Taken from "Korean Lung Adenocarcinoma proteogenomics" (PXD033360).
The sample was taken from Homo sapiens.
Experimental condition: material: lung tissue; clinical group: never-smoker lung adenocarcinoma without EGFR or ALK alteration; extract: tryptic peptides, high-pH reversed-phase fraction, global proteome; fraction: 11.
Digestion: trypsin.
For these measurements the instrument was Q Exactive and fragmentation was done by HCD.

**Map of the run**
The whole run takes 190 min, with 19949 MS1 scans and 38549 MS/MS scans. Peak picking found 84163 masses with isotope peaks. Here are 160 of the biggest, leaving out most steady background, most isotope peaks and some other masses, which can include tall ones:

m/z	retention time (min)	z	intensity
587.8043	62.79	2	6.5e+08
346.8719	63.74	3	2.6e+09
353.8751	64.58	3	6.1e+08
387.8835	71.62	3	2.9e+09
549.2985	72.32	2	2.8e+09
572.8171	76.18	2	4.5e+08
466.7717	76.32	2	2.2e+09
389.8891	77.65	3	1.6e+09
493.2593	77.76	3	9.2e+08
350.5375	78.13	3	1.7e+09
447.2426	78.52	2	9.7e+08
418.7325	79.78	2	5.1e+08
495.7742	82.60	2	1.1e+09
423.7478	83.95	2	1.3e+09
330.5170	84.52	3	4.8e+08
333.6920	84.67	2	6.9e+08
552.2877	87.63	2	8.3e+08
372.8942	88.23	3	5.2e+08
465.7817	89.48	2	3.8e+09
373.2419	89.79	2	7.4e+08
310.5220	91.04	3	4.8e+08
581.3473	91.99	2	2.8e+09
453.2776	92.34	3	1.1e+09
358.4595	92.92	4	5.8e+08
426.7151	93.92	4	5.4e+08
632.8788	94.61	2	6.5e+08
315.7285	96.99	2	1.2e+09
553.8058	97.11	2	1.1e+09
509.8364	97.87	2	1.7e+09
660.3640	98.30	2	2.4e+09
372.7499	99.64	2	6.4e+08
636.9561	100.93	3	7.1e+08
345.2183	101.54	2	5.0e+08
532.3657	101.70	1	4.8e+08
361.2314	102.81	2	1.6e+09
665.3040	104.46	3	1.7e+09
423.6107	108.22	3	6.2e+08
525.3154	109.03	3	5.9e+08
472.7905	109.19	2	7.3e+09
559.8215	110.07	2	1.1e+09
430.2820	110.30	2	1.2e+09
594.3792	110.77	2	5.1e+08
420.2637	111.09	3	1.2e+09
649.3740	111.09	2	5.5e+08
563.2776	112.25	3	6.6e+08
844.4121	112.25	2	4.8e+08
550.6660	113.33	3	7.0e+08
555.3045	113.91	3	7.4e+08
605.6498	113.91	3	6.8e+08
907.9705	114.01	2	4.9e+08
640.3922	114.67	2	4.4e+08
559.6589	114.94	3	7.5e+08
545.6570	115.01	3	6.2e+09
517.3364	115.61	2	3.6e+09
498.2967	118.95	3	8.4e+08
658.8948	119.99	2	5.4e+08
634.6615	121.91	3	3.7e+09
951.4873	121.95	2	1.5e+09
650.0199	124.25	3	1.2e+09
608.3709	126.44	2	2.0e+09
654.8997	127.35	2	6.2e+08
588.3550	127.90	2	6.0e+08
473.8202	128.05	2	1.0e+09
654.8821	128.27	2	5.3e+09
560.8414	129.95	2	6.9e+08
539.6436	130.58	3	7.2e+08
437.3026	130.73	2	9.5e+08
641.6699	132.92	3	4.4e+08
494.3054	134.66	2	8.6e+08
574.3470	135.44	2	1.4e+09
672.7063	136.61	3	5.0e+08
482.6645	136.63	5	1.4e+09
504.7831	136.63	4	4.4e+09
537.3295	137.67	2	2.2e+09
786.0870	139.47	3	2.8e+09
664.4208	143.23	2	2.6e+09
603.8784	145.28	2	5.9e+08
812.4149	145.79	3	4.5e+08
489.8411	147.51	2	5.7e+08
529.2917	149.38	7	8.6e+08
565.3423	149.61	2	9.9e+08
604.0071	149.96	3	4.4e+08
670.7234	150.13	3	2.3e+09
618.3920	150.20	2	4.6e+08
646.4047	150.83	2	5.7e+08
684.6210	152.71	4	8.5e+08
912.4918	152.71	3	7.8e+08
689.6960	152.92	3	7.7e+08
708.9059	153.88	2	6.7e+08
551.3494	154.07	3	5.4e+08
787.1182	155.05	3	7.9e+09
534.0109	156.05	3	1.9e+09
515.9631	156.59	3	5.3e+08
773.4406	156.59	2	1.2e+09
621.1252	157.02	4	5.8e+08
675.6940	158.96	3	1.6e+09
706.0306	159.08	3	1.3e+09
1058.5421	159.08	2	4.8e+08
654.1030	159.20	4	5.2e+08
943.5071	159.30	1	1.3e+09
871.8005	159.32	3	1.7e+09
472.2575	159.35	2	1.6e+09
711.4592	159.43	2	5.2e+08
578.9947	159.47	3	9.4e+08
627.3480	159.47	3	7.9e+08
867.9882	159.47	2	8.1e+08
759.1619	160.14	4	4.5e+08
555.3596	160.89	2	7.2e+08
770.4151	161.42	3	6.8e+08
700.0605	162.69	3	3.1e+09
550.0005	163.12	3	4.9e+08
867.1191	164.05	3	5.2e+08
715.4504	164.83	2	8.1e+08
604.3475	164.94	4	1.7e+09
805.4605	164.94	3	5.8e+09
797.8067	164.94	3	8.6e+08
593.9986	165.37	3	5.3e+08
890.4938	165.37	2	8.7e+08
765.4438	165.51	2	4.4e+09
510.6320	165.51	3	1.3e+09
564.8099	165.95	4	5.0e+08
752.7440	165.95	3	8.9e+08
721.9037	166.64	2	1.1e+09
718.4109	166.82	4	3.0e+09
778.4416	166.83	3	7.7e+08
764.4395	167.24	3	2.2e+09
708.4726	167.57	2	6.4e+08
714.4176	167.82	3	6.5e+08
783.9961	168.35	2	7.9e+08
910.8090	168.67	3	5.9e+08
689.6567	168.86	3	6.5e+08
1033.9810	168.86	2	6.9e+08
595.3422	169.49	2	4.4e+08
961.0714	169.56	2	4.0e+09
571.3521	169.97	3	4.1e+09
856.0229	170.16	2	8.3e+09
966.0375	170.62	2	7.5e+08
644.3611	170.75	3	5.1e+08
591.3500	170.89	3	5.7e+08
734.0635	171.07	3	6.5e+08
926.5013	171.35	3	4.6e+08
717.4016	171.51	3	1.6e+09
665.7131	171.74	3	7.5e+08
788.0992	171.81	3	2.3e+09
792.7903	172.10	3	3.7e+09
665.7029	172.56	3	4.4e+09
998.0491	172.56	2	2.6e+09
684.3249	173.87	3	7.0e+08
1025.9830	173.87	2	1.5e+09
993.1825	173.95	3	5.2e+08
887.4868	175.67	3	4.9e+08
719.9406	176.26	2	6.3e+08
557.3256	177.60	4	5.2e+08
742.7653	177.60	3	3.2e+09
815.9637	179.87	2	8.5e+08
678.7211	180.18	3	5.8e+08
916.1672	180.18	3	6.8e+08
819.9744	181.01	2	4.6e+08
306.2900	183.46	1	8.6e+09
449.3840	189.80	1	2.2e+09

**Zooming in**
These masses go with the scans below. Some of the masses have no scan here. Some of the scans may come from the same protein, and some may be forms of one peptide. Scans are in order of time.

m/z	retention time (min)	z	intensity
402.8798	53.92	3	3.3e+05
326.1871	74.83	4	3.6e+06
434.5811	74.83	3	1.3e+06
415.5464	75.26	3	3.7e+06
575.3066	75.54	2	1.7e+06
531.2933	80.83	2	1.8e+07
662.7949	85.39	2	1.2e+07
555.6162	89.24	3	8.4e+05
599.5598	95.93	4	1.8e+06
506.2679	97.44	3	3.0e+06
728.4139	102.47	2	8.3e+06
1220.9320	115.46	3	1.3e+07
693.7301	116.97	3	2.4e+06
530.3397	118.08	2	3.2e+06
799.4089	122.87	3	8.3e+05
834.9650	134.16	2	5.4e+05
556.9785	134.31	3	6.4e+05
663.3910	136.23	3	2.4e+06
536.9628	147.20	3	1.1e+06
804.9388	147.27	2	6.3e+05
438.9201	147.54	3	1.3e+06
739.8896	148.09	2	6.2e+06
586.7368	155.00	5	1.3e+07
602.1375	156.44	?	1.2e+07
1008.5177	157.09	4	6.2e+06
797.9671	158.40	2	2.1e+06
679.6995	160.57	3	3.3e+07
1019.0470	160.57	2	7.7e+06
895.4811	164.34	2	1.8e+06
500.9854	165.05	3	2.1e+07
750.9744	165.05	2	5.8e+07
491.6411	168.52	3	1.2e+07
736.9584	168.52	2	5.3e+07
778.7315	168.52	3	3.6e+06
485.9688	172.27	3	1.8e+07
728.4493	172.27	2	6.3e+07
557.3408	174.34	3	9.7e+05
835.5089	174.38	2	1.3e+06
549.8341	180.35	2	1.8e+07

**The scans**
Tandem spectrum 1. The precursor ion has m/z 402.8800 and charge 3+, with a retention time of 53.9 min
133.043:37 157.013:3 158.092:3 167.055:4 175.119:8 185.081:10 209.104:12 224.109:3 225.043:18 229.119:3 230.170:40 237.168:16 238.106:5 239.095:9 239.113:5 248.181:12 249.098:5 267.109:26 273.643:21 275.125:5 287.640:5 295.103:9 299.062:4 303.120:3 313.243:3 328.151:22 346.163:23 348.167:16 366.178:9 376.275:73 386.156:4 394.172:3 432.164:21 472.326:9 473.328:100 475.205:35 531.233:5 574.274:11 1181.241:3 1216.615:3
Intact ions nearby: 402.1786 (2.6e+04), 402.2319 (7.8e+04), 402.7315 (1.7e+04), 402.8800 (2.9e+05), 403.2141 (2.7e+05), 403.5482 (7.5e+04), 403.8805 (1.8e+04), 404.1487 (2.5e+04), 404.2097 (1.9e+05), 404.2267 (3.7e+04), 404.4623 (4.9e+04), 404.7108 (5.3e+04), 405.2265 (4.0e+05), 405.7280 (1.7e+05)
Potential peptides:
- AHHEVC[+57.0215]PK[+229.1629]: 0.99
Ion assignments: 473.328 -> y2, 376.275 -> y1, 230.170 -> cleaved tag, 133.043 -> immonium C(cam), 475.205 -> b4, 267.109 -> internal-HE, 346.163 -> b3, 328.151 -> b3-H2O, 348.167 -> internal-HEV-H2O, 237.168 -> y2^2+, 209.104 -> b2, 574.274 -> b5, 366.178 -> internal-HEV, 275.125 -> internal-HH, 238.106 -> b4^2+, 287.640 -> b5^2+, 249.098 -> internal-HE-H2O, 239.113 -> internal-HE-CO, 229.119 -> internal-EV

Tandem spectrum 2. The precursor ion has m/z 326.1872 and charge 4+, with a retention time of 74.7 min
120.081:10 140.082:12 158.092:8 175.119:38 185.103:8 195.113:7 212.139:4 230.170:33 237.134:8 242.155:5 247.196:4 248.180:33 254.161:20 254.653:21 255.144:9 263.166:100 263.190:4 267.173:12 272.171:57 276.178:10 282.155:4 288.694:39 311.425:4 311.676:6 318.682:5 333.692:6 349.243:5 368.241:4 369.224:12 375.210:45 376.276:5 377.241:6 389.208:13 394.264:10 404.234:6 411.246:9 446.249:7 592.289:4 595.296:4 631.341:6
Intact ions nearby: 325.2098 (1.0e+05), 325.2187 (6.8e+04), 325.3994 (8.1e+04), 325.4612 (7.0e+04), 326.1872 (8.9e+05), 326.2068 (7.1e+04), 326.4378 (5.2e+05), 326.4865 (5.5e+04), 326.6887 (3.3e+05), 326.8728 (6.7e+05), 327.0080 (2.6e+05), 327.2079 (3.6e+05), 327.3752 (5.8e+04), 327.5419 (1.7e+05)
Potential peptides:
- [+229.1629]-FRDEPRPR: 0.98
Ion assignments: 263.166 -> y4^2+, 272.171 -> y2, 175.119 -> y1, 230.170 -> cleaved tag, 254.653 -> y4-NH3^2+, 254.161 -> y2-H2O, 389.208 -> b4^2+, 267.173 -> b2^2+, 120.081 -> immonium F, 411.246 -> y3-NH3, 255.144 -> y2-NH3, 158.092 -> y1-NH3, 377.241 -> b1, 631.341 -> b3-NH3, 349.243 -> a1, 318.682 -> y5-H2O^2+

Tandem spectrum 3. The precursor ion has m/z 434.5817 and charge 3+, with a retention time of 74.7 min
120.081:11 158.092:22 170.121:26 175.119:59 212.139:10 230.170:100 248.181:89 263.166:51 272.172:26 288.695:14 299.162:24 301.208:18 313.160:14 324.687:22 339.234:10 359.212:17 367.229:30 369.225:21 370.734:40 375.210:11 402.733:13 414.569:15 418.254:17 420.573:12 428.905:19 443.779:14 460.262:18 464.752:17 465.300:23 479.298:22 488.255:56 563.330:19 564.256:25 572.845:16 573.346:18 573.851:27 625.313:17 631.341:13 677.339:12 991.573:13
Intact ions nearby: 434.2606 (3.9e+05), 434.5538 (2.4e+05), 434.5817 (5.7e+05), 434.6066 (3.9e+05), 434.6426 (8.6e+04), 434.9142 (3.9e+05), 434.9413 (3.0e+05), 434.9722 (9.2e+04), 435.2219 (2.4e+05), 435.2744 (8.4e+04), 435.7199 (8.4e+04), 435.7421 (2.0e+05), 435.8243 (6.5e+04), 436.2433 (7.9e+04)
The same neutral mass as scan 2, at another charge and at about the same time. The peaks in common include scan 2's y1, y2 and y4^2+.
Potential peptides:
- [+229.1629]-FRDEPRPR: 0.95
Ion assignments: 230.170 -> cleaved tag, 175.119 -> y1, 263.166 -> y4^2+, 272.172 -> y2, 324.687 -> b3^2+, 158.092 -> y1-NH3, 428.905 -> precursor-NH3^3+, 631.341 -> b3-NH3, 120.081 -> immonium F

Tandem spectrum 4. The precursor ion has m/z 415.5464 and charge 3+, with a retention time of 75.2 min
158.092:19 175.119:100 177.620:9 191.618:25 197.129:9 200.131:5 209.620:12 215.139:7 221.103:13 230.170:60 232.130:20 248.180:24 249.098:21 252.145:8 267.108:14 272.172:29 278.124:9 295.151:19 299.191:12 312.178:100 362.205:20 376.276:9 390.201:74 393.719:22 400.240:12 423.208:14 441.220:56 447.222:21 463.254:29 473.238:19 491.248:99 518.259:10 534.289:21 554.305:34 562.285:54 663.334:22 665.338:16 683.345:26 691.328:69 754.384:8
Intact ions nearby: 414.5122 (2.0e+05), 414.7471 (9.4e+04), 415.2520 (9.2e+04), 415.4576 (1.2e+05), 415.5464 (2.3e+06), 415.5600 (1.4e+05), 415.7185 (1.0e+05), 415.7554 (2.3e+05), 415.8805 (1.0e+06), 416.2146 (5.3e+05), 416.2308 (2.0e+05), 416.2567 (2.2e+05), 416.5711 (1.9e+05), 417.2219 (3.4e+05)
Potential peptides:
- [+229.1629]-C[+57.0215]TAEIEHR: 0.99
Ion assignments: 312.178 -> y2, 175.119 -> y1, 491.248 -> b2, 390.201 -> b1, 691.328 -> b4, 230.170 -> cleaved tag, 441.220 -> y3, 562.285 -> b3, 554.305 -> y4, 463.254 -> a2, 683.345 -> y5, 663.334 -> a4, 249.098 -> internal-EH-H2O, 534.289 -> a3, 362.205 -> a1, 473.238 -> b2-H2O, 158.092 -> y1-NH3, 295.151 -> y2-NH3, 665.338 -> y5-H2O, 423.208 -> y3-H2O, 267.108 -> internal-EH, 754.384 -> y6

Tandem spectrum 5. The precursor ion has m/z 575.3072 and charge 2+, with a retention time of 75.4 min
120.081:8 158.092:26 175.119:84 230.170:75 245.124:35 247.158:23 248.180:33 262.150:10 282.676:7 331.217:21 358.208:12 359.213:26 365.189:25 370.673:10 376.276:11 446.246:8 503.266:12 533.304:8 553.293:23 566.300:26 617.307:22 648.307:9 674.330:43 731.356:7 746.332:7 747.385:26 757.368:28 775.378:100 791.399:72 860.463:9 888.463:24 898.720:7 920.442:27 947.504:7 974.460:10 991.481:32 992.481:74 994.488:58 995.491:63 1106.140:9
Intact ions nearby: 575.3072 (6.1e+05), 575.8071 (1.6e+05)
Potential peptides:
- [+229.1629]-ESGNGTLSR: 0.99
Ion assignments: 775.378 -> b6, 175.119 -> y1, 230.170 -> cleaved tag, 791.399 -> y8, 674.330 -> b5, 245.124 -> y2-NH3, 757.368 -> b6-H2O, 359.213 -> b1, 566.300 -> precursor-H2O^2+, 158.092 -> y1-NH3, 747.385 -> a6, 888.463 -> b7, 617.307 -> b4, 331.217 -> a1, 358.208 -> y3-NH3, 503.266 -> b3, 262.150 -> y2, 860.463 -> a7, 446.246 -> b2, 533.304 -> y5

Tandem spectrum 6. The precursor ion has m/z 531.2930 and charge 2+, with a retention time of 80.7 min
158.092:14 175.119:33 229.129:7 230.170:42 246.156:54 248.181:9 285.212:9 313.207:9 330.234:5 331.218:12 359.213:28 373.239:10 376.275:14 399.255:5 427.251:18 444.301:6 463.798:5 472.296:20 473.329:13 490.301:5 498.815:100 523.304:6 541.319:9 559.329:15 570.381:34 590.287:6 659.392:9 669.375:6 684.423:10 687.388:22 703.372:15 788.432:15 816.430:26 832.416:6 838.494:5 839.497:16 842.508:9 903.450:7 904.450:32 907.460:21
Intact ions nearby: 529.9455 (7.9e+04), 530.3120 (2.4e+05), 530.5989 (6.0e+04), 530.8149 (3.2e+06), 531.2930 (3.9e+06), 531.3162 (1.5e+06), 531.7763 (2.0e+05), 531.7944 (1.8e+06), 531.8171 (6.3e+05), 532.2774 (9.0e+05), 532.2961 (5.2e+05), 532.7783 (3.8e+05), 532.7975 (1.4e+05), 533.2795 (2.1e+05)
Potential peptides:
- [+229.1629]-EISQEAR: 0.99
Ion assignments: 246.156 -> y2, 230.170 -> cleaved tag, 175.119 -> y1, 359.213 -> b1, 816.430 -> b5, 687.388 -> b4, 472.296 -> b2, 703.372 -> y6, 788.432 -> a5, 559.329 -> b3, 158.092 -> y1-NH3, 331.218 -> a1, 659.392 -> a4, 541.319 -> b3-H2O, 229.129 -> y2-NH3, 444.301 -> a2, 590.287 -> y5, 669.375 -> b4-H2O

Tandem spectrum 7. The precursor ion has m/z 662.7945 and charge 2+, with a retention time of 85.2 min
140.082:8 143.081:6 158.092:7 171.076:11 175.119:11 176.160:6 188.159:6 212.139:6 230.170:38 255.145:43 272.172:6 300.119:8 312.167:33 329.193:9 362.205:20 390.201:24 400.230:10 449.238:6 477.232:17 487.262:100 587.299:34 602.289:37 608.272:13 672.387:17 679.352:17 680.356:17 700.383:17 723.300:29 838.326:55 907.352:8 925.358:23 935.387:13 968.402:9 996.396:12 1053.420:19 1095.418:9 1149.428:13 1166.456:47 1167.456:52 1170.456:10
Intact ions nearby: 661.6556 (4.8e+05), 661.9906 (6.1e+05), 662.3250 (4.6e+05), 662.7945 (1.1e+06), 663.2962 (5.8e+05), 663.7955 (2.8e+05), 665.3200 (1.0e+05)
Potential peptides:
- [+229.1629]-C[+57.0215]SMDDSAGPR: 0.99
Ion assignments: 487.262 -> y5, 838.326 -> b5, 255.145 -> y2-NH3, 230.170 -> cleaved tag, 602.289 -> y6, 312.167 -> y3-NH3, 723.300 -> b4, 390.201 -> b1, 925.358 -> b6, 362.205 -> a1, 1053.420 -> b8, 477.232 -> b2, 608.272 -> b3, 935.387 -> y9, 996.396 -> b7, 175.119 -> y1, 400.230 -> y4, 329.193 -> y3, 968.402 -> a7, 907.352 -> b6-H2O, 158.092 -> y1-NH3, 449.238 -> a2, 272.172 -> y2

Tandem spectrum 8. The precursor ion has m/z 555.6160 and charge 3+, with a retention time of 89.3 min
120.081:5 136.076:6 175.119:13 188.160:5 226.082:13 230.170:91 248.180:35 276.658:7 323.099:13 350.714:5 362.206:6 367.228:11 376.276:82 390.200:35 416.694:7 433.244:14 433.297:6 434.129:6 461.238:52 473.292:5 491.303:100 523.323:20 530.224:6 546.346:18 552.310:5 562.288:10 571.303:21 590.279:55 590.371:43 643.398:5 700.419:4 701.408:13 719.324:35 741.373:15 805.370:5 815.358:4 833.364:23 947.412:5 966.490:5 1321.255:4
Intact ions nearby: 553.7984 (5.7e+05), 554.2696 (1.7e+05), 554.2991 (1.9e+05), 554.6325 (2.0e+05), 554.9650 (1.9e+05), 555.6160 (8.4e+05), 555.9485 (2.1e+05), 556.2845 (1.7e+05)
Potential peptides:
- [+229.1629]-C[+57.0215]AEENNQVDK[+229.1629]: 0.99
Ion assignments: 491.303 -> y2, 230.170 -> cleaved tag, 376.276 -> y1, 590.279 -> b3, 461.238 -> b2, 590.371 -> y3, 719.324 -> b4, 390.200 -> b1, 833.364 -> b5, 433.244 -> a2, 701.408 -> y4-NH3, 562.288 -> a3, 362.206 -> a1, 947.412 -> b6, 350.714 -> y4-H2O^2+, 473.292 -> y2-H2O, 805.370 -> a5, 700.419 -> y4-H2O, 815.358 -> b5-H2O

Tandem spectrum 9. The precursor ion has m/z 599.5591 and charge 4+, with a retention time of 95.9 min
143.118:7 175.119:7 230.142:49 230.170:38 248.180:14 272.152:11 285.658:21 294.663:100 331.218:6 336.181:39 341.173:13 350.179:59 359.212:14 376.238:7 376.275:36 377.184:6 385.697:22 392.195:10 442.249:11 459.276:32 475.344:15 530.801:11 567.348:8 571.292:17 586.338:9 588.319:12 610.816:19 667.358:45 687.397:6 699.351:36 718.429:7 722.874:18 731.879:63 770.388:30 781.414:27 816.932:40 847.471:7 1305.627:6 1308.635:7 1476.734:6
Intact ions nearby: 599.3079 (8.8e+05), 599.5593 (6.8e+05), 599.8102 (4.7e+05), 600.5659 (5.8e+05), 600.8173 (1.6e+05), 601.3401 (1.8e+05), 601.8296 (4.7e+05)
Potential peptides:
- [+229.1629]-EM[+15.9949]EQAVELC[+57.0215]GRENEVK[+229.1629]: 0.90
Ion assignments: 731.879 -> y10^2+, 667.358 -> y9^2+, 816.932 -> y12^2+, 230.170 -> cleaved tag, 376.275 -> y1, 699.351 -> b4-CH4SO, 770.388 -> b5-CH4SO, 781.414 -> y11^2+, 610.816 -> y8^2+, 722.874 -> y10-H2O^2+, 571.292 -> b3-CH4SO, 475.344 -> y2, 359.212 -> b1, 530.801 -> y7^2+, 442.249 -> b2-CH4SO, 847.471 -> y5, 718.429 -> y4, 331.218 -> a1

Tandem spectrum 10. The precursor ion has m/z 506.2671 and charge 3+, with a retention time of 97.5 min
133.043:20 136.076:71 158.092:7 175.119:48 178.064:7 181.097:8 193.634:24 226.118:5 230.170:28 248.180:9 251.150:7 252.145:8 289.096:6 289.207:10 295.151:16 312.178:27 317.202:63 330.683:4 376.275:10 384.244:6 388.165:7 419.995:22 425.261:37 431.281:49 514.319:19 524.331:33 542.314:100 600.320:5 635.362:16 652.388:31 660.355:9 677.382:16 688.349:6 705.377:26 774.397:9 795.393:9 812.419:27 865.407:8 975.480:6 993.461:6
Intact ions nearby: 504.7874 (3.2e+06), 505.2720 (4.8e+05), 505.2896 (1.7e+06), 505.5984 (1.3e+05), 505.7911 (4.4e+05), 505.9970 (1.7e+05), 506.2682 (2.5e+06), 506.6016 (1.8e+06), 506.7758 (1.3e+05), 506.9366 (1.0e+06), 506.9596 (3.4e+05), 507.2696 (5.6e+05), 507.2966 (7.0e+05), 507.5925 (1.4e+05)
Potential peptides:
- [+229.1629]-SPQYC[+57.0215]QVIHR: 0.99
Ion assignments: 542.314 -> b3, 136.076 -> immonium Y, 317.202 -> b1, 175.119 -> y1, 425.261 -> y3, 524.331 -> y4, 652.388 -> y5, 230.170 -> cleaved tag, 812.419 -> y6, 312.178 -> y2, 705.377 -> b4, 133.043 -> immonium C(cam), 514.319 -> a3, 295.151 -> y2-NH3, 677.382 -> a4, 635.362 -> y5-NH3, 289.207 -> a1, 795.393 -> y6-NH3, 865.407 -> b5, 251.150 -> internal-IH, 388.165 -> internal-C[+57.0215]QV, 158.092 -> y1-NH3, 289.096 -> internal-C[+57.0215]Q, 688.349 -> b4-NH3, 975.480 -> y7, 993.461 -> b6, 226.118 -> internal-PQ

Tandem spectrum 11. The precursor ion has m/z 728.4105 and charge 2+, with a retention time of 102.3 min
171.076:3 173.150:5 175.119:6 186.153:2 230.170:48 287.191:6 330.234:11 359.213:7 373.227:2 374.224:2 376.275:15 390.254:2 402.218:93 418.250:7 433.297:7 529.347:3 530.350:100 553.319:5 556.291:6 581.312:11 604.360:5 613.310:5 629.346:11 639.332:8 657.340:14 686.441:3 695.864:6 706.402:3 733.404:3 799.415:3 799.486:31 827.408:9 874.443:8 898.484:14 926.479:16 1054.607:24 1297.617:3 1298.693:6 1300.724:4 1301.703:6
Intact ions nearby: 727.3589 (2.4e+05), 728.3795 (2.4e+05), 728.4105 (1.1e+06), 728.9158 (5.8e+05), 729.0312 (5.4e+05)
Potential peptides:
- [+229.1629]-GDPGTP[+15.9949]GVPGK[+229.1629]: 0.90
Ion assignments: 530.350 -> y3, 402.218 -> b2, 230.170 -> cleaved tag, 799.486 -> y6, 1054.607 -> y9, 926.479 -> b8, 376.275 -> y1, 657.340 -> b5, 898.484 -> a8, 629.346 -> a5, 827.408 -> b7, 639.332 -> b5-H2O, 433.297 -> y2, 556.291 -> b4, 287.191 -> b1, 799.415 -> a7, 171.076 -> internal-P[+15.9949]G, 686.441 -> y5, 374.224 -> a2

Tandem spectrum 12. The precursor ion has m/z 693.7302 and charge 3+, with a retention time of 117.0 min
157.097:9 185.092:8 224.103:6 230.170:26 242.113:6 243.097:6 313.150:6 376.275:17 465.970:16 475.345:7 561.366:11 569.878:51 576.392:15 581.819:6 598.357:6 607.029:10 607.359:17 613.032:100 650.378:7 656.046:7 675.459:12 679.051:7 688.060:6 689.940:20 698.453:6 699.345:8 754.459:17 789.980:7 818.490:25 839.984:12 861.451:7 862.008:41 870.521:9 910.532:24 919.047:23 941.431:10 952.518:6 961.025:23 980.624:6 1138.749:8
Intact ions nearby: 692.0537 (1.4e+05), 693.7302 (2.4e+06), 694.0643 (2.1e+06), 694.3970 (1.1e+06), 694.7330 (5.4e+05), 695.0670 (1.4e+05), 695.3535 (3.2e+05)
Potential peptides:
- [+42.0106]-AEPSGAETRPPIRVTVK[+229.1629]: 0.99
Ion assignments: 613.032 -> y15^3+, 569.878 -> y8^2+, 862.008 -> y14-NH3^2+, 230.170 -> cleaved tag, 818.490 -> y13-NH3^2+, 910.532 -> y15-NH3^2+, 919.047 -> y15^2+, 689.940 -> y10-NH3^2+, 754.459 -> y11-NH3^2+, 376.275 -> y1, 576.392 -> y3, 675.459 -> y4, 561.366 -> y8-NH3^2+, 941.431 -> b9, 157.097 -> internal-PS-CO, 870.521 -> y14^2+, 185.092 -> internal-PS, 1138.749 -> y8, 789.980 -> y12-NH3^2+, 656.046 -> y16^3+, 475.345 -> y2, 242.113 -> internal-PSG, 224.103 -> internal-PSG-H2O, 243.097 -> b2, 688.060 -> precursor-NH3^3+, 313.150 -> internal-PSGA, 698.453 -> y10^2+

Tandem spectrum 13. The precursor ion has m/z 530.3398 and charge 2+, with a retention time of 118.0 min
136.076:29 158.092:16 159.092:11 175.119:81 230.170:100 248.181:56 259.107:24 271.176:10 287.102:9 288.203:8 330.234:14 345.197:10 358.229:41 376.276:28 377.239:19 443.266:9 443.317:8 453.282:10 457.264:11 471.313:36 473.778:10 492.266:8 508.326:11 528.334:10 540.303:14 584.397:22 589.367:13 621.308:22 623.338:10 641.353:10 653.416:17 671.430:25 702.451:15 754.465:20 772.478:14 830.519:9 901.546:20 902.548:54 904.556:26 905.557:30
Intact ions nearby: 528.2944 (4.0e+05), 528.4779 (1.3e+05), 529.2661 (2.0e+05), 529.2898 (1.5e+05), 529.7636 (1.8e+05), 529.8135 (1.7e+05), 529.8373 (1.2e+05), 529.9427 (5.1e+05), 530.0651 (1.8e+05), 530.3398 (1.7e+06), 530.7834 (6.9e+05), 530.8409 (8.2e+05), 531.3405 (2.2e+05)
Potential peptides:
- [+229.1629]-QIISTIR: 0.99
Ion assignments: 230.170 -> cleaved tag, 175.119 -> y1, 358.229 -> b1, 471.313 -> b2, 671.430 -> b4, 584.397 -> b3, 754.465 -> b5-H2O, 653.416 -> b4-H2O, 158.092 -> y1-NH3, 702.451 -> y6, 330.234 -> a1, 772.478 -> b5, 589.367 -> y5, 271.176 -> y2-NH3, 288.203 -> y2, 443.317 -> a2

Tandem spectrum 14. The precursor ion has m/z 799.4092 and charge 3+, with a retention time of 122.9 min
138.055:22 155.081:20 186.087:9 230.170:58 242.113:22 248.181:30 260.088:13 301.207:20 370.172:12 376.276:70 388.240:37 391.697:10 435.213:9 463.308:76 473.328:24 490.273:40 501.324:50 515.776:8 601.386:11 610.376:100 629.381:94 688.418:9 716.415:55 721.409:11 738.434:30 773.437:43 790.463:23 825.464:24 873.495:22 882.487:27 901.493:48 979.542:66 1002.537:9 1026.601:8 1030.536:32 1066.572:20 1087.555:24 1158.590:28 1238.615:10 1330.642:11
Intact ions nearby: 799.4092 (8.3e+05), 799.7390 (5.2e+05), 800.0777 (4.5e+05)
Potential peptides:
- [+229.1629]-ASLQSGQEGAGDSPGSQFSK[+229.1629]: 0.99
Ion assignments: 610.376 -> y3, 629.381 -> b4, 463.308 -> y2, 376.276 -> y1, 979.542 -> y7, 230.170 -> cleaved tag, 716.415 -> b5, 501.324 -> b3, 901.493 -> b7, 773.437 -> b6, 490.273 -> y7^2+, 388.240 -> b2, 1030.536 -> b8, 738.434 -> y4, 1158.590 -> b10, 882.487 -> y6, 1087.555 -> b9, 473.328 -> a3, 825.464 -> y5, 242.113 -> internal-SPG, 873.495 -> a7, 155.081 -> internal-PG, 1066.572 -> y8, 301.207 -> b1, 260.088 -> internal-GDS, 370.172 -> internal-PGSQ, 601.386 -> a4, 721.409 -> y4-NH3, 1330.642 -> b12, 1238.615 -> y10, 186.087 -> internal-GQ, 1002.537 -> a8, 688.418 -> a5

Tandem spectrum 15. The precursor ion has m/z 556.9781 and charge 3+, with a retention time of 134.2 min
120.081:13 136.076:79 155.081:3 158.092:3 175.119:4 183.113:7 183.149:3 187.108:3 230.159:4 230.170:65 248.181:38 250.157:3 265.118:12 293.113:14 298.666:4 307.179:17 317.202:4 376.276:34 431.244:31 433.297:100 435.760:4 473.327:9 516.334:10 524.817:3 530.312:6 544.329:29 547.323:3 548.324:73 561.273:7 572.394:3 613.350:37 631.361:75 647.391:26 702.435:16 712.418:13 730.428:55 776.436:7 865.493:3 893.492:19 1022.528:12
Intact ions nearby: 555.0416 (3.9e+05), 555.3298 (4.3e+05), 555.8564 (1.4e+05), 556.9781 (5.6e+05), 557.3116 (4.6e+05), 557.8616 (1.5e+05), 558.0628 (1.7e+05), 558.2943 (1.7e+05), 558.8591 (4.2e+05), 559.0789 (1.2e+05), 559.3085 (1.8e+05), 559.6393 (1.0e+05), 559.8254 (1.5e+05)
Potential peptides:
- [+229.1629]-SNISVYEVDGK[+229.1629]: 0.99
Ion assignments: 433.297 -> y2, 136.076 -> immonium Y, 631.361 -> b4, 548.324 -> y3, 230.170 -> cleaved tag, 730.428 -> b5, 613.350 -> b4-H2O, 376.276 -> y1, 431.244 -> b2, 544.329 -> b3, 647.391 -> y4, 893.492 -> b6, 702.435 -> a5, 293.113 -> internal-YE, 712.418 -> b5-H2O, 265.118 -> internal-YE-CO, 1022.528 -> b7, 516.334 -> a3, 776.436 -> y5, 530.312 -> y3-H2O, 317.202 -> b1, 865.493 -> a6, 187.108 -> internal-SV

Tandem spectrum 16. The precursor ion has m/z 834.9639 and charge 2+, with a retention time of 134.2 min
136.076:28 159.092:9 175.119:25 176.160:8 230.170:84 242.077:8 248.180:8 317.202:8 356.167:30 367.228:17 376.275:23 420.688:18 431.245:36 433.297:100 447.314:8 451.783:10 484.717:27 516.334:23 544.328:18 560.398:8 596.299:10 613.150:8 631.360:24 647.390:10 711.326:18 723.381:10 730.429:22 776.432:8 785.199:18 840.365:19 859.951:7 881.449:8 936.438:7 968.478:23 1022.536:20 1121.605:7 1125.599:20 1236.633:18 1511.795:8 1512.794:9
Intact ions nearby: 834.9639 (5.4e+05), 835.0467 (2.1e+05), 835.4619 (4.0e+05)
The same neutral mass as scan 15, at another charge and at about the same time. Recurring here: scan 15's b3, b4, b5, b7, y1, y2, y4 and y5.
Potential peptides:
- [+229.1629]-SNISVYEVDGK[+229.1629]: 0.99
Ion assignments: 433.297 -> y2, 230.170 -> cleaved tag, 431.245 -> b2, 136.076 -> immonium Y, 631.360 -> b4, 516.334 -> a3, 376.275 -> y1, 730.429 -> b5, 1022.536 -> b7, 1125.599 -> y8, 544.328 -> b3, 1236.633 -> b9, 647.390 -> y4, 776.432 -> y5, 317.202 -> b1, 1121.605 -> b8

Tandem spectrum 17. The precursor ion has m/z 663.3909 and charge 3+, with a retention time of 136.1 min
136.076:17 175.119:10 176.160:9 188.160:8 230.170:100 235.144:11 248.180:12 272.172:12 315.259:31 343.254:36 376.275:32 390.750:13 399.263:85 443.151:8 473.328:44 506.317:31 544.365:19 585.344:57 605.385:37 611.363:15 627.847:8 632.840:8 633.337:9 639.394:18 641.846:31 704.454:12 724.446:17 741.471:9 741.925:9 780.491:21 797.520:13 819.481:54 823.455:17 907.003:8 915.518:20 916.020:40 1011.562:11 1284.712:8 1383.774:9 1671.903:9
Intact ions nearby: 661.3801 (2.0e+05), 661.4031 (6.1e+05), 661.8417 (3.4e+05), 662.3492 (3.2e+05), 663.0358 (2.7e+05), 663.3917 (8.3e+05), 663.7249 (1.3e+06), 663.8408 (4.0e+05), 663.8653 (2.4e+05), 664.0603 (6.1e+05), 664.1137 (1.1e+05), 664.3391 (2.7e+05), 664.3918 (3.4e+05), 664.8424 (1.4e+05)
Potential peptides:
- [+229.1629]-IYVVDVGSEPRAPK[+229.1629]: 0.99
Ion assignments: 230.170 -> cleaved tag, 399.263 -> y5^2+, 585.344 -> y9^2+, 819.481 -> b5, 473.328 -> y2, 605.385 -> b3, 343.254 -> b1, 376.275 -> y1, 315.259 -> a1, 506.317 -> b2, 780.491 -> y5-NH3, 544.365 -> y3, 136.076 -> immonium Y, 823.455 -> y13^2+, 390.750 -> y5-NH3^2+, 797.520 -> y5, 704.454 -> b4, 1383.774 -> y11, 741.925 -> y12^2+, 1284.712 -> y10

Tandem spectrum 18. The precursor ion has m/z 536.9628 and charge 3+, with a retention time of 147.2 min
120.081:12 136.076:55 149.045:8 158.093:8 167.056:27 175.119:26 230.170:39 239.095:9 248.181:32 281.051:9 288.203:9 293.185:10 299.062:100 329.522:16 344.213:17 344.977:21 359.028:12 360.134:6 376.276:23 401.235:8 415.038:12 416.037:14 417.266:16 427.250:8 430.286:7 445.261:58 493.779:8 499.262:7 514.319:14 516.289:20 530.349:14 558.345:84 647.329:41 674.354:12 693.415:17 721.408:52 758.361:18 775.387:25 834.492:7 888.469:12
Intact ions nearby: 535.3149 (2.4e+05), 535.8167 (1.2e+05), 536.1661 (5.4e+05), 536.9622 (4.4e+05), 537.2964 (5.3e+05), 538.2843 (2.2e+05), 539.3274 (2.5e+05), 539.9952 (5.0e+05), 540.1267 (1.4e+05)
Potential peptides:
- [+229.1629]-NTLYLQMNNLR: 0.99
Ion assignments: 558.345 -> b3, 445.261 -> b2, 136.076 -> immonium Y, 721.408 -> b4, 647.329 -> y5, 230.170 -> cleaved tag, 175.119 -> y1, 775.387 -> y6, 516.289 -> y4, 758.361 -> y6-NH3, 344.213 -> b1, 693.415 -> a4, 417.266 -> a2, 530.349 -> a3, 888.469 -> y7, 288.203 -> y2, 158.093 -> y1-NH3, 427.250 -> b2-H2O, 499.262 -> y4-NH3, 834.492 -> b5, 360.134 -> internal-MNN

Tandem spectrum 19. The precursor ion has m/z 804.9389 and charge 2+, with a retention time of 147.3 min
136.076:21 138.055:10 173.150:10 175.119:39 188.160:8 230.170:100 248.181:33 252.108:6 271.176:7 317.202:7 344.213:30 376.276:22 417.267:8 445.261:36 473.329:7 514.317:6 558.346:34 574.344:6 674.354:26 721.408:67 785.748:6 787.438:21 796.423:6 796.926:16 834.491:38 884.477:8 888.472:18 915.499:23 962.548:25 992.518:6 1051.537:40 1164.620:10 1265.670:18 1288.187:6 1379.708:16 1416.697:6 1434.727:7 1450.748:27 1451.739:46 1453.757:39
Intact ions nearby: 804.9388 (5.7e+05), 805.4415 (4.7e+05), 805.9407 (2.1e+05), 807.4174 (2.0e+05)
Same neutral mass as scan 18, at another charge and at about the same time. The peaks in common include that scan's b1, b2, b3, b4, b5, y1 and y7.
Potential peptides:
- [+229.1629]-NTLYLQMNNLR: 0.99
Ion assignments: 230.170 -> cleaved tag, 721.408 -> b4, 1051.537 -> y8, 175.119 -> y1, 834.491 -> b5, 445.261 -> b2, 558.346 -> b3, 344.213 -> b1, 962.548 -> b6, 136.076 -> immonium Y, 888.472 -> y7, 1265.670 -> y10, 1164.620 -> y9, 417.267 -> a2, 271.176 -> y2-NH3, 796.423 -> precursor-NH3^2+

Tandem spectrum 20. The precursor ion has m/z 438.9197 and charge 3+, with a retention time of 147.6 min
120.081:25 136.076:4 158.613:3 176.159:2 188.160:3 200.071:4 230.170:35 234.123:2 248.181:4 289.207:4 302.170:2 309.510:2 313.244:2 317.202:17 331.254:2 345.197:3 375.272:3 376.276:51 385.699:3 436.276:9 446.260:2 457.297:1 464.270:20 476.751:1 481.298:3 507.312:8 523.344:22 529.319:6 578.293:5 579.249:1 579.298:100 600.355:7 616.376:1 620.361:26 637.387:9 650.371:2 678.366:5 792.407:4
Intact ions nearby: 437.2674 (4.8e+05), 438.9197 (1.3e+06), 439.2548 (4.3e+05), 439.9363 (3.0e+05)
Potential peptides:
- [+229.1629]-SFDVNFK[+229.1629]: 0.99
Ion assignments: 579.298 -> b3, 376.276 -> y1, 230.170 -> cleaved tag, 620.361 -> y3-NH3, 120.081 -> immonium F, 523.344 -> y2, 464.270 -> b2, 317.202 -> b1, 637.387 -> y3, 436.276 -> a2, 678.366 -> b4, 792.407 -> b5, 289.207 -> a1, 446.260 -> b2-H2O, 650.371 -> a4

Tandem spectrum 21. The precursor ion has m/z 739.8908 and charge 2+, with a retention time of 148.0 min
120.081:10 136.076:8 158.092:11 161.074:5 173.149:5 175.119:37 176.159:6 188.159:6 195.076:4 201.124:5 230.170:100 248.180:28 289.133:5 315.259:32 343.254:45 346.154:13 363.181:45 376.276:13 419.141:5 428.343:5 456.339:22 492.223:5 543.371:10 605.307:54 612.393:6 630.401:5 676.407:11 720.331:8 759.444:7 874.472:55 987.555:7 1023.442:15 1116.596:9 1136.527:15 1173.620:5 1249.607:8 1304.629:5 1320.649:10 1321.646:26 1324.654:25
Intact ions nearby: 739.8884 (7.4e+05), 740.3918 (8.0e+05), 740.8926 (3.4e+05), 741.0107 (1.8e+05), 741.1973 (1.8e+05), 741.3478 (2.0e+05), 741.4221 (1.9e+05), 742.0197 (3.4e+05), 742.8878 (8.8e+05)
Potential peptides:
- [+229.1629]-LLSSEDIEGMR: 0.99
Ion assignments: 230.170 -> cleaved tag, 874.472 -> b6, 605.307 -> y5, 363.181 -> y3, 343.254 -> b1, 175.119 -> y1, 315.259 -> a1, 456.339 -> b2, 1023.442 -> y9, 1136.527 -> y10, 346.154 -> y3-NH3, 158.092 -> y1-NH3, 543.371 -> b3, 1116.596 -> b8, 720.331 -> y6, 987.555 -> b7, 759.444 -> b5, 612.393 -> b4-H2O, 289.133 -> y2-NH3, 201.124 -> internal-LS, 1173.620 -> b9, 428.343 -> a2, 419.141 -> internal-SSED, 492.223 -> y4, 630.401 -> b4

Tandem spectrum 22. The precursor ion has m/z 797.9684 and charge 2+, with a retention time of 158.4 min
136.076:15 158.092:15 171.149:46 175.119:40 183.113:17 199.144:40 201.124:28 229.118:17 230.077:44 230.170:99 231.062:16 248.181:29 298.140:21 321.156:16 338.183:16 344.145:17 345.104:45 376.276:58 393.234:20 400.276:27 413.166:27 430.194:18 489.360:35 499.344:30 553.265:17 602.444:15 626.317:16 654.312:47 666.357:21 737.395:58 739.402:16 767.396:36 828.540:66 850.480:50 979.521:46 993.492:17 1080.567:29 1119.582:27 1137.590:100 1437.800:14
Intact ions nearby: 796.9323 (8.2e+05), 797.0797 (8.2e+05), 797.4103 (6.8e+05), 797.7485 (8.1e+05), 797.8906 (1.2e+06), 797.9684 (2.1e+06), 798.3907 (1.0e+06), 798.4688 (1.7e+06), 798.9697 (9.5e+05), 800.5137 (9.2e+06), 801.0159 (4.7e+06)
Potential peptides:
- [+229.1629]-YC[+57.0215]TLPEILK[+229.1629]: 0.99
Ion assignments: 230.170 -> cleaved tag, 828.540 -> y5, 376.276 -> y1, 654.312 -> b3, 767.396 -> b4, 489.360 -> y2, 393.234 -> b1, 993.492 -> b6, 553.265 -> b2, 626.317 -> a3, 739.402 -> a4, 136.076 -> immonium Y, 602.444 -> y3

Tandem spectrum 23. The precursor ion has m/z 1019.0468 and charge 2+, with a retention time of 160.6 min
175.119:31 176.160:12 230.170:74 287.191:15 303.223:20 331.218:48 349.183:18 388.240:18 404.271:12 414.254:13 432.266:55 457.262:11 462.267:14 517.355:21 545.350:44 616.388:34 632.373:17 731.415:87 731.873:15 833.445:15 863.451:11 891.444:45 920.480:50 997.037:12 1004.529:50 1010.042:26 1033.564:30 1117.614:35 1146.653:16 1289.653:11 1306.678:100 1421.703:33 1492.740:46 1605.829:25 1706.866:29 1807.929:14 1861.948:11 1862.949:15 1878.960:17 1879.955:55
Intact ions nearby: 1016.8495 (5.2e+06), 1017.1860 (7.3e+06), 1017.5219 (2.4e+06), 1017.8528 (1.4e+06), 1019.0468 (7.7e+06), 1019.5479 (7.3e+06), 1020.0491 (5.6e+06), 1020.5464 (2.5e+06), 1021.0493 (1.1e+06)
Potential peptides:
- [+229.1629]-TTLADC[+57.0215]LISSNGIISSR: 0.99
Ion assignments: 1306.678 -> y12, 731.415 -> b5, 230.170 -> cleaved tag, 432.266 -> b2, 920.480 -> y9, 1004.529 -> b7, 331.218 -> b1, 1492.740 -> y14, 891.444 -> b6, 545.350 -> b3, 1117.614 -> b8, 616.388 -> b4, 1421.703 -> y13, 175.119 -> y1, 1033.564 -> y10, 1706.866 -> y16, 1010.042 -> precursor-H2O^2+, 1605.829 -> y15, 517.355 -> a3, 303.223 -> a1, 349.183 -> y3, 632.373 -> y6, 1146.653 -> y11, 833.445 -> y8, 462.267 -> y4, 414.254 -> b2-H2O, 404.271 -> a2, 863.451 -> a6, 1289.653 -> y12-NH3

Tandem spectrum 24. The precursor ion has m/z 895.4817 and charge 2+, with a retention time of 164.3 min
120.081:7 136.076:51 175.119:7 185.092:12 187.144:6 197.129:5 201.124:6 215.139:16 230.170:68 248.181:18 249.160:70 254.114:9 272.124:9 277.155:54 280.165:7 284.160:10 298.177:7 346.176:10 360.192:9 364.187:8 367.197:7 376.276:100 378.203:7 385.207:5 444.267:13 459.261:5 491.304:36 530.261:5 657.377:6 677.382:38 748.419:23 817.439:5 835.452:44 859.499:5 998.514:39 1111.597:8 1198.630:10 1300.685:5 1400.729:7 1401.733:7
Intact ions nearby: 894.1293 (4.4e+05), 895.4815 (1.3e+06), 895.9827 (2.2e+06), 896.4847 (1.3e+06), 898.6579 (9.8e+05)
Potential peptides:
- LYITTSLYSAWDK[+229.1629]: 0.99
Ion assignments: 376.276 -> y1, 249.160 -> a2, 230.170 -> cleaved tag, 277.155 -> b2, 136.076 -> immonium Y, 835.452 -> y5, 998.514 -> y6, 677.382 -> y3, 491.304 -> y2, 748.419 -> y4, 215.139 -> internal-IT, 1198.630 -> y8, 346.176 -> internal-SLY-H2O, 360.192 -> internal-YIT-H2O, 1111.597 -> y7, 364.187 -> internal-SLY, 378.203 -> internal-YIT, 1401.733 -> y10 13C, 1400.729 -> y10, 201.124 -> internal-SL, 187.144 -> internal-IT-CO, 817.439 -> y5-H2O, 197.129 -> internal-IT-H2O

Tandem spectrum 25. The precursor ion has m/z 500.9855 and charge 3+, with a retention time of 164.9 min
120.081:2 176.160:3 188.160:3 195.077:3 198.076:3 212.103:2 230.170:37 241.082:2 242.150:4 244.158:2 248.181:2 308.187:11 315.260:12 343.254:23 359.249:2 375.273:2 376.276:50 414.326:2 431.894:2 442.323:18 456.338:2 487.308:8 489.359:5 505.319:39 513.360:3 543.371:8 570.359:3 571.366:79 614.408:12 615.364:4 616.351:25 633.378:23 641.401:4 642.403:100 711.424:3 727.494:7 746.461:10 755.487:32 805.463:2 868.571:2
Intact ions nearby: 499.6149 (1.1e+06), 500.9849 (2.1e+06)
Potential peptides:
- [+229.1629]-IVEAILQEK[+229.1629]: 0.99
Ion assignments: 642.403 -> b4, 571.366 -> b3, 376.276 -> y1, 505.319 -> y2, 230.170 -> cleaved tag, 755.487 -> b5, 616.351 -> y3-NH3, 633.378 -> y3, 343.254 -> b1, 442.323 -> b2, 315.260 -> a1, 614.408 -> a4, 308.187 -> y3-H2O^2+, 746.461 -> y4, 543.371 -> a3, 487.308 -> y2-H2O, 727.494 -> a5, 615.364 -> y3-H2O, 242.150 -> internal-LQ, 414.326 -> a2, 868.571 -> b6, 359.249 -> y1-NH3, 244.158 -> y2-H2O^2+

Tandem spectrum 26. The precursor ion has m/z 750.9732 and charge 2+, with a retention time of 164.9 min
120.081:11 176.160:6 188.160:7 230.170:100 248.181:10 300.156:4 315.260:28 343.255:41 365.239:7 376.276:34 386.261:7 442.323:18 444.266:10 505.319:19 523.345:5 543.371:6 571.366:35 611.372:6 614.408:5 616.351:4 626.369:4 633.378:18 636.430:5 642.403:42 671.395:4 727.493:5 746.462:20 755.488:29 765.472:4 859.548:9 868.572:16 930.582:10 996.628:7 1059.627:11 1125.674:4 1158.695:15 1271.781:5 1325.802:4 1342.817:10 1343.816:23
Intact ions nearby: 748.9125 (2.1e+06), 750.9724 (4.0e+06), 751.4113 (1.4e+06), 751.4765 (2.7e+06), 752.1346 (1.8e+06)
Same neutral mass as scan 25, in a different charge state and at about the same time. The peaks in common include that scan's b3, b4, b5, b6, y1, y2, y3 and y4.
Potential peptides:
- [+229.1629]-IVEAILQEK[+229.1629]: 0.99
Ion assignments: 230.170 -> cleaved tag, 642.403 -> b4, 343.255 -> b1, 571.366 -> b3, 376.276 -> y1, 755.488 -> b5, 315.260 -> a1, 746.462 -> y4, 505.319 -> y2, 633.378 -> y3, 442.323 -> b2, 868.572 -> b6, 1158.695 -> y8, 1059.627 -> y7, 930.582 -> y6, 859.548 -> y5, 996.628 -> b7, 543.371 -> a3, 614.408 -> a4, 727.493 -> a5, 616.351 -> y3-NH3, 300.156 -> internal-VEA, 1125.674 -> b8

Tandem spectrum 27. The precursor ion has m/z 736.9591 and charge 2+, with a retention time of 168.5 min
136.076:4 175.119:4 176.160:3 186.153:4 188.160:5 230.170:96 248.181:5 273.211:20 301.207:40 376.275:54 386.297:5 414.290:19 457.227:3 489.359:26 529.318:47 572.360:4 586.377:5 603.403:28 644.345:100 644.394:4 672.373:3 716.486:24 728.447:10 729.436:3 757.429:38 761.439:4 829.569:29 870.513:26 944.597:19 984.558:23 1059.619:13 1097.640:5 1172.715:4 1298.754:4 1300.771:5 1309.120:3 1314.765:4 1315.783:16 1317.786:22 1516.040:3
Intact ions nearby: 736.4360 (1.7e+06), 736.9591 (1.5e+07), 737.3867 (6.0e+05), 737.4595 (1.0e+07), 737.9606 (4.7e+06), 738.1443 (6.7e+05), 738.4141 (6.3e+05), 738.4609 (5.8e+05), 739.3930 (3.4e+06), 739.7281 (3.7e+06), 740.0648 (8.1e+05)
Potential peptides:
- [+229.1629]-ALDDILNLK[+229.1629]: 0.99
Ion assignments: 644.345 -> b4, 230.170 -> cleaved tag, 376.275 -> y1, 529.318 -> b3, 301.207 -> b1, 757.429 -> b5, 829.569 -> y5, 603.403 -> y3, 870.513 -> b6, 489.359 -> y2, 716.486 -> y4, 984.558 -> b7, 273.211 -> a1, 414.290 -> b2, 944.597 -> y6, 1059.619 -> y7, 728.447 -> precursor-NH3^2+, 1097.640 -> b8, 386.297 -> a2, 586.377 -> y3-NH3, 1172.715 -> y8, 457.227 -> internal-LDDI, 729.436 -> a5

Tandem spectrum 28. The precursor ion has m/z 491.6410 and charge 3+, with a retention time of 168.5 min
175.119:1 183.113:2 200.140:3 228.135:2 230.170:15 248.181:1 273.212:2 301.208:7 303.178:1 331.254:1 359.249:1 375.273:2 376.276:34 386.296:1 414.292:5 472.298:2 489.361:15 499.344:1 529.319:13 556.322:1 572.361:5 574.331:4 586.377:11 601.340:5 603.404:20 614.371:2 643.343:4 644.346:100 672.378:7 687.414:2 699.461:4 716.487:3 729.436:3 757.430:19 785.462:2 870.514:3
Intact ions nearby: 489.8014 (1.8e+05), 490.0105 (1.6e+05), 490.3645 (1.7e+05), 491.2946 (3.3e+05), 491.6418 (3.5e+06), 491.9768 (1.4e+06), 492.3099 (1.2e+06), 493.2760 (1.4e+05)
The same neutral mass as scan 27, in a different charge state and at about the same time. Shared peaks include that scan's b3, b4, b5, b6, y1, y2, y3 and y4.
Potential peptides:
- [+229.1629]-ALDDILNLK[+229.1629]: 0.99
Ion assignments: 644.346 -> b4, 376.276 -> y1, 603.404 -> y3, 757.430 -> b5, 230.170 -> cleaved tag, 489.361 -> y2, 529.319 -> b3, 586.377 -> y3-NH3, 301.208 -> b1, 414.292 -> b2, 699.461 -> y4-NH3, 729.436 -> a5, 200.140 -> internal-LN-CO, 870.514 -> b6, 716.487 -> y4, 228.135 -> internal-LN, 273.212 -> a1, 386.296 -> a2, 359.249 -> y1-NH3

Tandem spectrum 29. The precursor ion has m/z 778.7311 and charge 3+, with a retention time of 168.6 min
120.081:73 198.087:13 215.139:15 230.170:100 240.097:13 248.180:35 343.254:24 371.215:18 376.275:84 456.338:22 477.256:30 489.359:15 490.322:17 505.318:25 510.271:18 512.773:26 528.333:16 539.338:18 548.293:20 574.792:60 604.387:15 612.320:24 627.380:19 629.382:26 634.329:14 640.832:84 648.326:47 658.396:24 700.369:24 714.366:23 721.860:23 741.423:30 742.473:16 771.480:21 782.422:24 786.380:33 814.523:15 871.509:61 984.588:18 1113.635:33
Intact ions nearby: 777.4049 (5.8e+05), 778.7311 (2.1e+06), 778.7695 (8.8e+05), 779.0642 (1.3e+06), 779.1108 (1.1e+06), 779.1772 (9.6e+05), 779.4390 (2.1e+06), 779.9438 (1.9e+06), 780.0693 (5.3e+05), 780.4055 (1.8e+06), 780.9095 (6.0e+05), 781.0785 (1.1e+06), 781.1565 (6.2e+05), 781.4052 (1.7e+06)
Potential peptides:
- [+229.1629]-FLHNPDAAQGFVGC[+57.0215]ALSSTI: 0.90
Ion assignments: 230.170 -> cleaved tag, 640.832 -> b10^2+, 120.081 -> immonium F, 741.423 -> b4, 477.256 -> b6^2+, 512.773 -> b7^2+, 612.320 -> b9^2+, 714.366 -> b11^2+, 548.293 -> b8^2+, 627.380 -> b3, 371.215 -> b4^2+, 490.322 -> b2, 215.139 -> y2-H2O

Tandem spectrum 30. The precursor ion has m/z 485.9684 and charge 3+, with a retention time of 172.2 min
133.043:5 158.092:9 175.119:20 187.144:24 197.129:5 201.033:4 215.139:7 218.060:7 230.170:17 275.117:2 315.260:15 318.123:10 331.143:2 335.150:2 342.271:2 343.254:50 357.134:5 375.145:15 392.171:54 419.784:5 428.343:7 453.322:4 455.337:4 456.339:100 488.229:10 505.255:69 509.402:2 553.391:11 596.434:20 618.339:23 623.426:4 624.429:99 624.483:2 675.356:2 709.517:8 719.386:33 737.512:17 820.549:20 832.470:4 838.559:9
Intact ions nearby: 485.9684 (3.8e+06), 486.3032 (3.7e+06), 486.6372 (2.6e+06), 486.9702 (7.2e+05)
Potential peptides:
- [+229.1629]-LLPAITILGC[+57.0215]R: 0.99
Ion assignments: 456.339 -> b2, 624.429 -> b4, 505.255 -> y4, 392.171 -> y3, 343.254 -> b1, 719.386 -> y6, 187.144 -> internal-IT-CO, 618.339 -> y5, 596.434 -> a4, 820.549 -> b6-H2O, 175.119 -> y1, 230.170 -> cleaved tag, 737.512 -> b5, 375.145 -> y3-NH3, 315.260 -> a1, 553.391 -> b3, 318.123 -> y2-NH3, 488.229 -> y4-NH3, 838.559 -> b6, 158.092 -> y1-NH3, 709.517 -> a5, 428.343 -> a2, 215.139 -> internal-IT, 218.060 -> internal-GC[+57.0215], 133.043 -> immonium C(cam), 197.129 -> internal-IT-H2O, 832.470 -> y7, 335.150 -> y2, 331.143 -> internal-LGC[+57.0215]

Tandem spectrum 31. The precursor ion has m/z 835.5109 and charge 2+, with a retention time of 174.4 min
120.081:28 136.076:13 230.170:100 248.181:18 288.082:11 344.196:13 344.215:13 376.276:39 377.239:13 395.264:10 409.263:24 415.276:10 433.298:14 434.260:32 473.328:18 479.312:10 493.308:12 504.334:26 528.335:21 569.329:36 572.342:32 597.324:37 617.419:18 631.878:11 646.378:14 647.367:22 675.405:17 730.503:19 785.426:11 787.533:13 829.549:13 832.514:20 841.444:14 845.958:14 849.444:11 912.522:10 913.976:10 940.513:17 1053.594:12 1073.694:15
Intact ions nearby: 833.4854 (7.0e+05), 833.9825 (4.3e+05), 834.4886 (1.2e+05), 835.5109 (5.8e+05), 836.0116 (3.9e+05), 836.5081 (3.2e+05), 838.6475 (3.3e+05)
Potential peptides:
- [+229.1629]-FGYPFVIIAGK[+229.1629]: 0.99
Ion assignments: 230.170 -> cleaved tag, 376.276 -> y1, 597.324 -> b3, 569.329 -> a3, 434.260 -> b2, 120.081 -> immonium F, 504.334 -> y3, 730.503 -> y5, 617.419 -> y4, 940.513 -> b6, 1073.694 -> y8, 841.444 -> b5, 433.298 -> y2, 344.196 -> internal-PFV, 377.239 -> b1, 136.076 -> immonium Y, 1053.594 -> b7, 912.522 -> a6

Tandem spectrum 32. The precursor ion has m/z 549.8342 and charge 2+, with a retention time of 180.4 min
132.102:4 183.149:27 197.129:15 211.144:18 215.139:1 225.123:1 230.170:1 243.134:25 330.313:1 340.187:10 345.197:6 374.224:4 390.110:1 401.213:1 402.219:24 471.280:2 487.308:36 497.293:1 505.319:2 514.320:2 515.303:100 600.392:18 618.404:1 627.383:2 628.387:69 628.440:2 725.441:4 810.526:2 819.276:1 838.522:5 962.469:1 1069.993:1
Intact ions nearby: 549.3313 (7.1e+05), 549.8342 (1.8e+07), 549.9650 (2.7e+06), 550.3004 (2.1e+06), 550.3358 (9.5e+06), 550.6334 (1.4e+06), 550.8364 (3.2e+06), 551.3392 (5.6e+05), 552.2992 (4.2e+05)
Potential peptides:
- [+229.1629]-DGLIPLEI: 0.99
Ion assignments: 515.303 -> b3, 628.387 -> b4, 487.308 -> a3, 183.149 -> internal-IP-CO, 243.134 -> y2-H2O, 402.219 -> b2, 600.392 -> a4, 211.144 -> internal-IP, 340.187 -> internal-PLE, 345.197 -> b1, 838.522 -> b6, 374.224 -> y3, 725.441 -> b5, 132.102 -> y1, 810.526 -> a6, 471.280 -> y4, 230.170 -> cleaved tag, 497.293 -> b3-H2O

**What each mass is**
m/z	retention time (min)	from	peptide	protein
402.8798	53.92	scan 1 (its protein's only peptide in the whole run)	AHHEVC[+57.0215]PK[+229.1629]	TRAF2 (rests on one peptide)
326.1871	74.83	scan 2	[+229.1629]-FRDEPRPR	PARS2
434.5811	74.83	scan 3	[+229.1629]-FRDEPRPR	PARS2
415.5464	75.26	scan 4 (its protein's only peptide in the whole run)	[+229.1629]-C[+57.0215]TAEIEHR	GMIP (rests on one peptide)
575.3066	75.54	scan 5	[+229.1629]-ESGNGTLSR	IQSEC1
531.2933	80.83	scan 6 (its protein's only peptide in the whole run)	[+229.1629]-EISQEAR	TRIM21 (rests on one peptide)
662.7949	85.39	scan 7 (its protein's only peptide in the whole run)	[+229.1629]-C[+57.0215]SMDDSAGPR	SFTPB (rests on one peptide)
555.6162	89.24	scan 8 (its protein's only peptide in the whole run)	[+229.1629]-C[+57.0215]AEENNQVDK[+229.1629]	SLC1A1 (rests on one peptide)
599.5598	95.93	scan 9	[+229.1629]-EM[+15.9949]EQAVELC[+57.0215]GRENEVK[+229.1629]	IKBKB
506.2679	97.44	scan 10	[+229.1629]-SPQYC[+57.0215]QVIHR	SELENBP1
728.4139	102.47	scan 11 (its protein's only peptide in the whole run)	[+229.1629]-GDPGTP[+15.9949]GVPGK[+229.1629]	COL4A1 (rests on one peptide)
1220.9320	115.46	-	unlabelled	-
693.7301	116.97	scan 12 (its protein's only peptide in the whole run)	[+42.0106]-AEPSGAETRPPIRVTVK[+229.1629]	UBQLN4 (rests on one peptide)
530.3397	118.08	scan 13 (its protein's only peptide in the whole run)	[+229.1629]-QIISTIR	FDFT1 (rests on one peptide)
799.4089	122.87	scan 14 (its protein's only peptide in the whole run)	[+229.1629]-ASLQSGQEGAGDSPGSQFSK[+229.1629]	FOXO1 (rests on one peptide)
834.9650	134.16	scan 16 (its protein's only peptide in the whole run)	[+229.1629]-SNISVYEVDGK[+229.1629]	KAT8 (rests on one peptide)
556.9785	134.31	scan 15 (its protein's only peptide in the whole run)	[+229.1629]-SNISVYEVDGK[+229.1629]	KAT8 (rests on one peptide)
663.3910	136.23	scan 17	[+229.1629]-IYVVDVGSEPRAPK[+229.1629]	SELENBP1
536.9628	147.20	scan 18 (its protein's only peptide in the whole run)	[+229.1629]-NTLYLQMNNLR	IGHV3-38 (rests on one peptide)
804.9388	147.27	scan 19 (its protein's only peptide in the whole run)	[+229.1629]-NTLYLQMNNLR	IGHV3-38 (rests on one peptide)
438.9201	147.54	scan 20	[+229.1629]-SFDVNFK[+229.1629]	SDR16C5
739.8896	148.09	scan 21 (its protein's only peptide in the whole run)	[+229.1629]-LLSSEDIEGMR	METAP1 (rests on one peptide)
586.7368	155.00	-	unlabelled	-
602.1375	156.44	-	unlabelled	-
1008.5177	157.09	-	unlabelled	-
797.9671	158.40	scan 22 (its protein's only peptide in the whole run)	[+229.1629]-YC[+57.0215]TLPEILK[+229.1629]	PHYH (rests on one peptide)
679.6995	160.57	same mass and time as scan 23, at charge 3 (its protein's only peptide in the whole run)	[+229.1629]-TTLADC[+57.0215]LISSNGIISSR	EFL1 (rests on one peptide)
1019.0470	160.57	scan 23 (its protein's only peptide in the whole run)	[+229.1629]-TTLADC[+57.0215]LISSNGIISSR	EFL1 (rests on one peptide)
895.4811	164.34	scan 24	LYITTSLYSAWDK[+229.1629]	SELENBP1
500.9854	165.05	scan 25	[+229.1629]-IVEAILQEK[+229.1629]	SDR16C5
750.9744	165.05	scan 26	[+229.1629]-IVEAILQEK[+229.1629]	SDR16C5
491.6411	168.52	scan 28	[+229.1629]-ALDDILNLK[+229.1629]	IKBKB
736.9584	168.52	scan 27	[+229.1629]-ALDDILNLK[+229.1629]	IKBKB
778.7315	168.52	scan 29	[+229.1629]-FLHNPDAAQGFVGC[+57.0215]ALSSTI	SELENBP1
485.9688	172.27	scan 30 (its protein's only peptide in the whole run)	[+229.1629]-LLPAITILGC[+57.0215]R	GMPPA (rests on one peptide)
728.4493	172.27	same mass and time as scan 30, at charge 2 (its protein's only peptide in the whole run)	[+229.1629]-LLPAITILGC[+57.0215]R	GMPPA (rests on one peptide)
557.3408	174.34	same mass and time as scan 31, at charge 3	[+229.1629]-FGYPFVIIAGK[+229.1629]	PARS2
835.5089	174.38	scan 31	[+229.1629]-FGYPFVIIAGK[+229.1629]	PARS2
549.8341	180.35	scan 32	[+229.1629]-DGLIPLEI	SELENBP1

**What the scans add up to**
- Scans 2, 3 and 31: 2 peptides of Probable proline--tRNA ligase, mitochondrial (PARS2, Q7L3T8). These scans cover residues 188-195 and 428-438 of its 475 residues.
- Scans 9, 27 and 28: 2 peptides of Inhibitor of nuclear factor kappa-B kinase subunit beta (IKBKB, O14920). These scans cover residues 302-310 and 516-531 of its 756 residues.
- Scans 10, 17, 24, 29 and 32: 5 peptides of Methanethiol oxidase (SELENBP1, Q13228). These scans cover residues 53-62, 104-117, 246-253, 255-274 and 399-411 of its 472 residues.
- Scans 20, 25 and 26: 2 peptides of Epidermal retinol dehydrogenase 2 (SDR16C5, Q8N3Y7). These scans cover residues 145-151 and 254-262 of its 309 residues.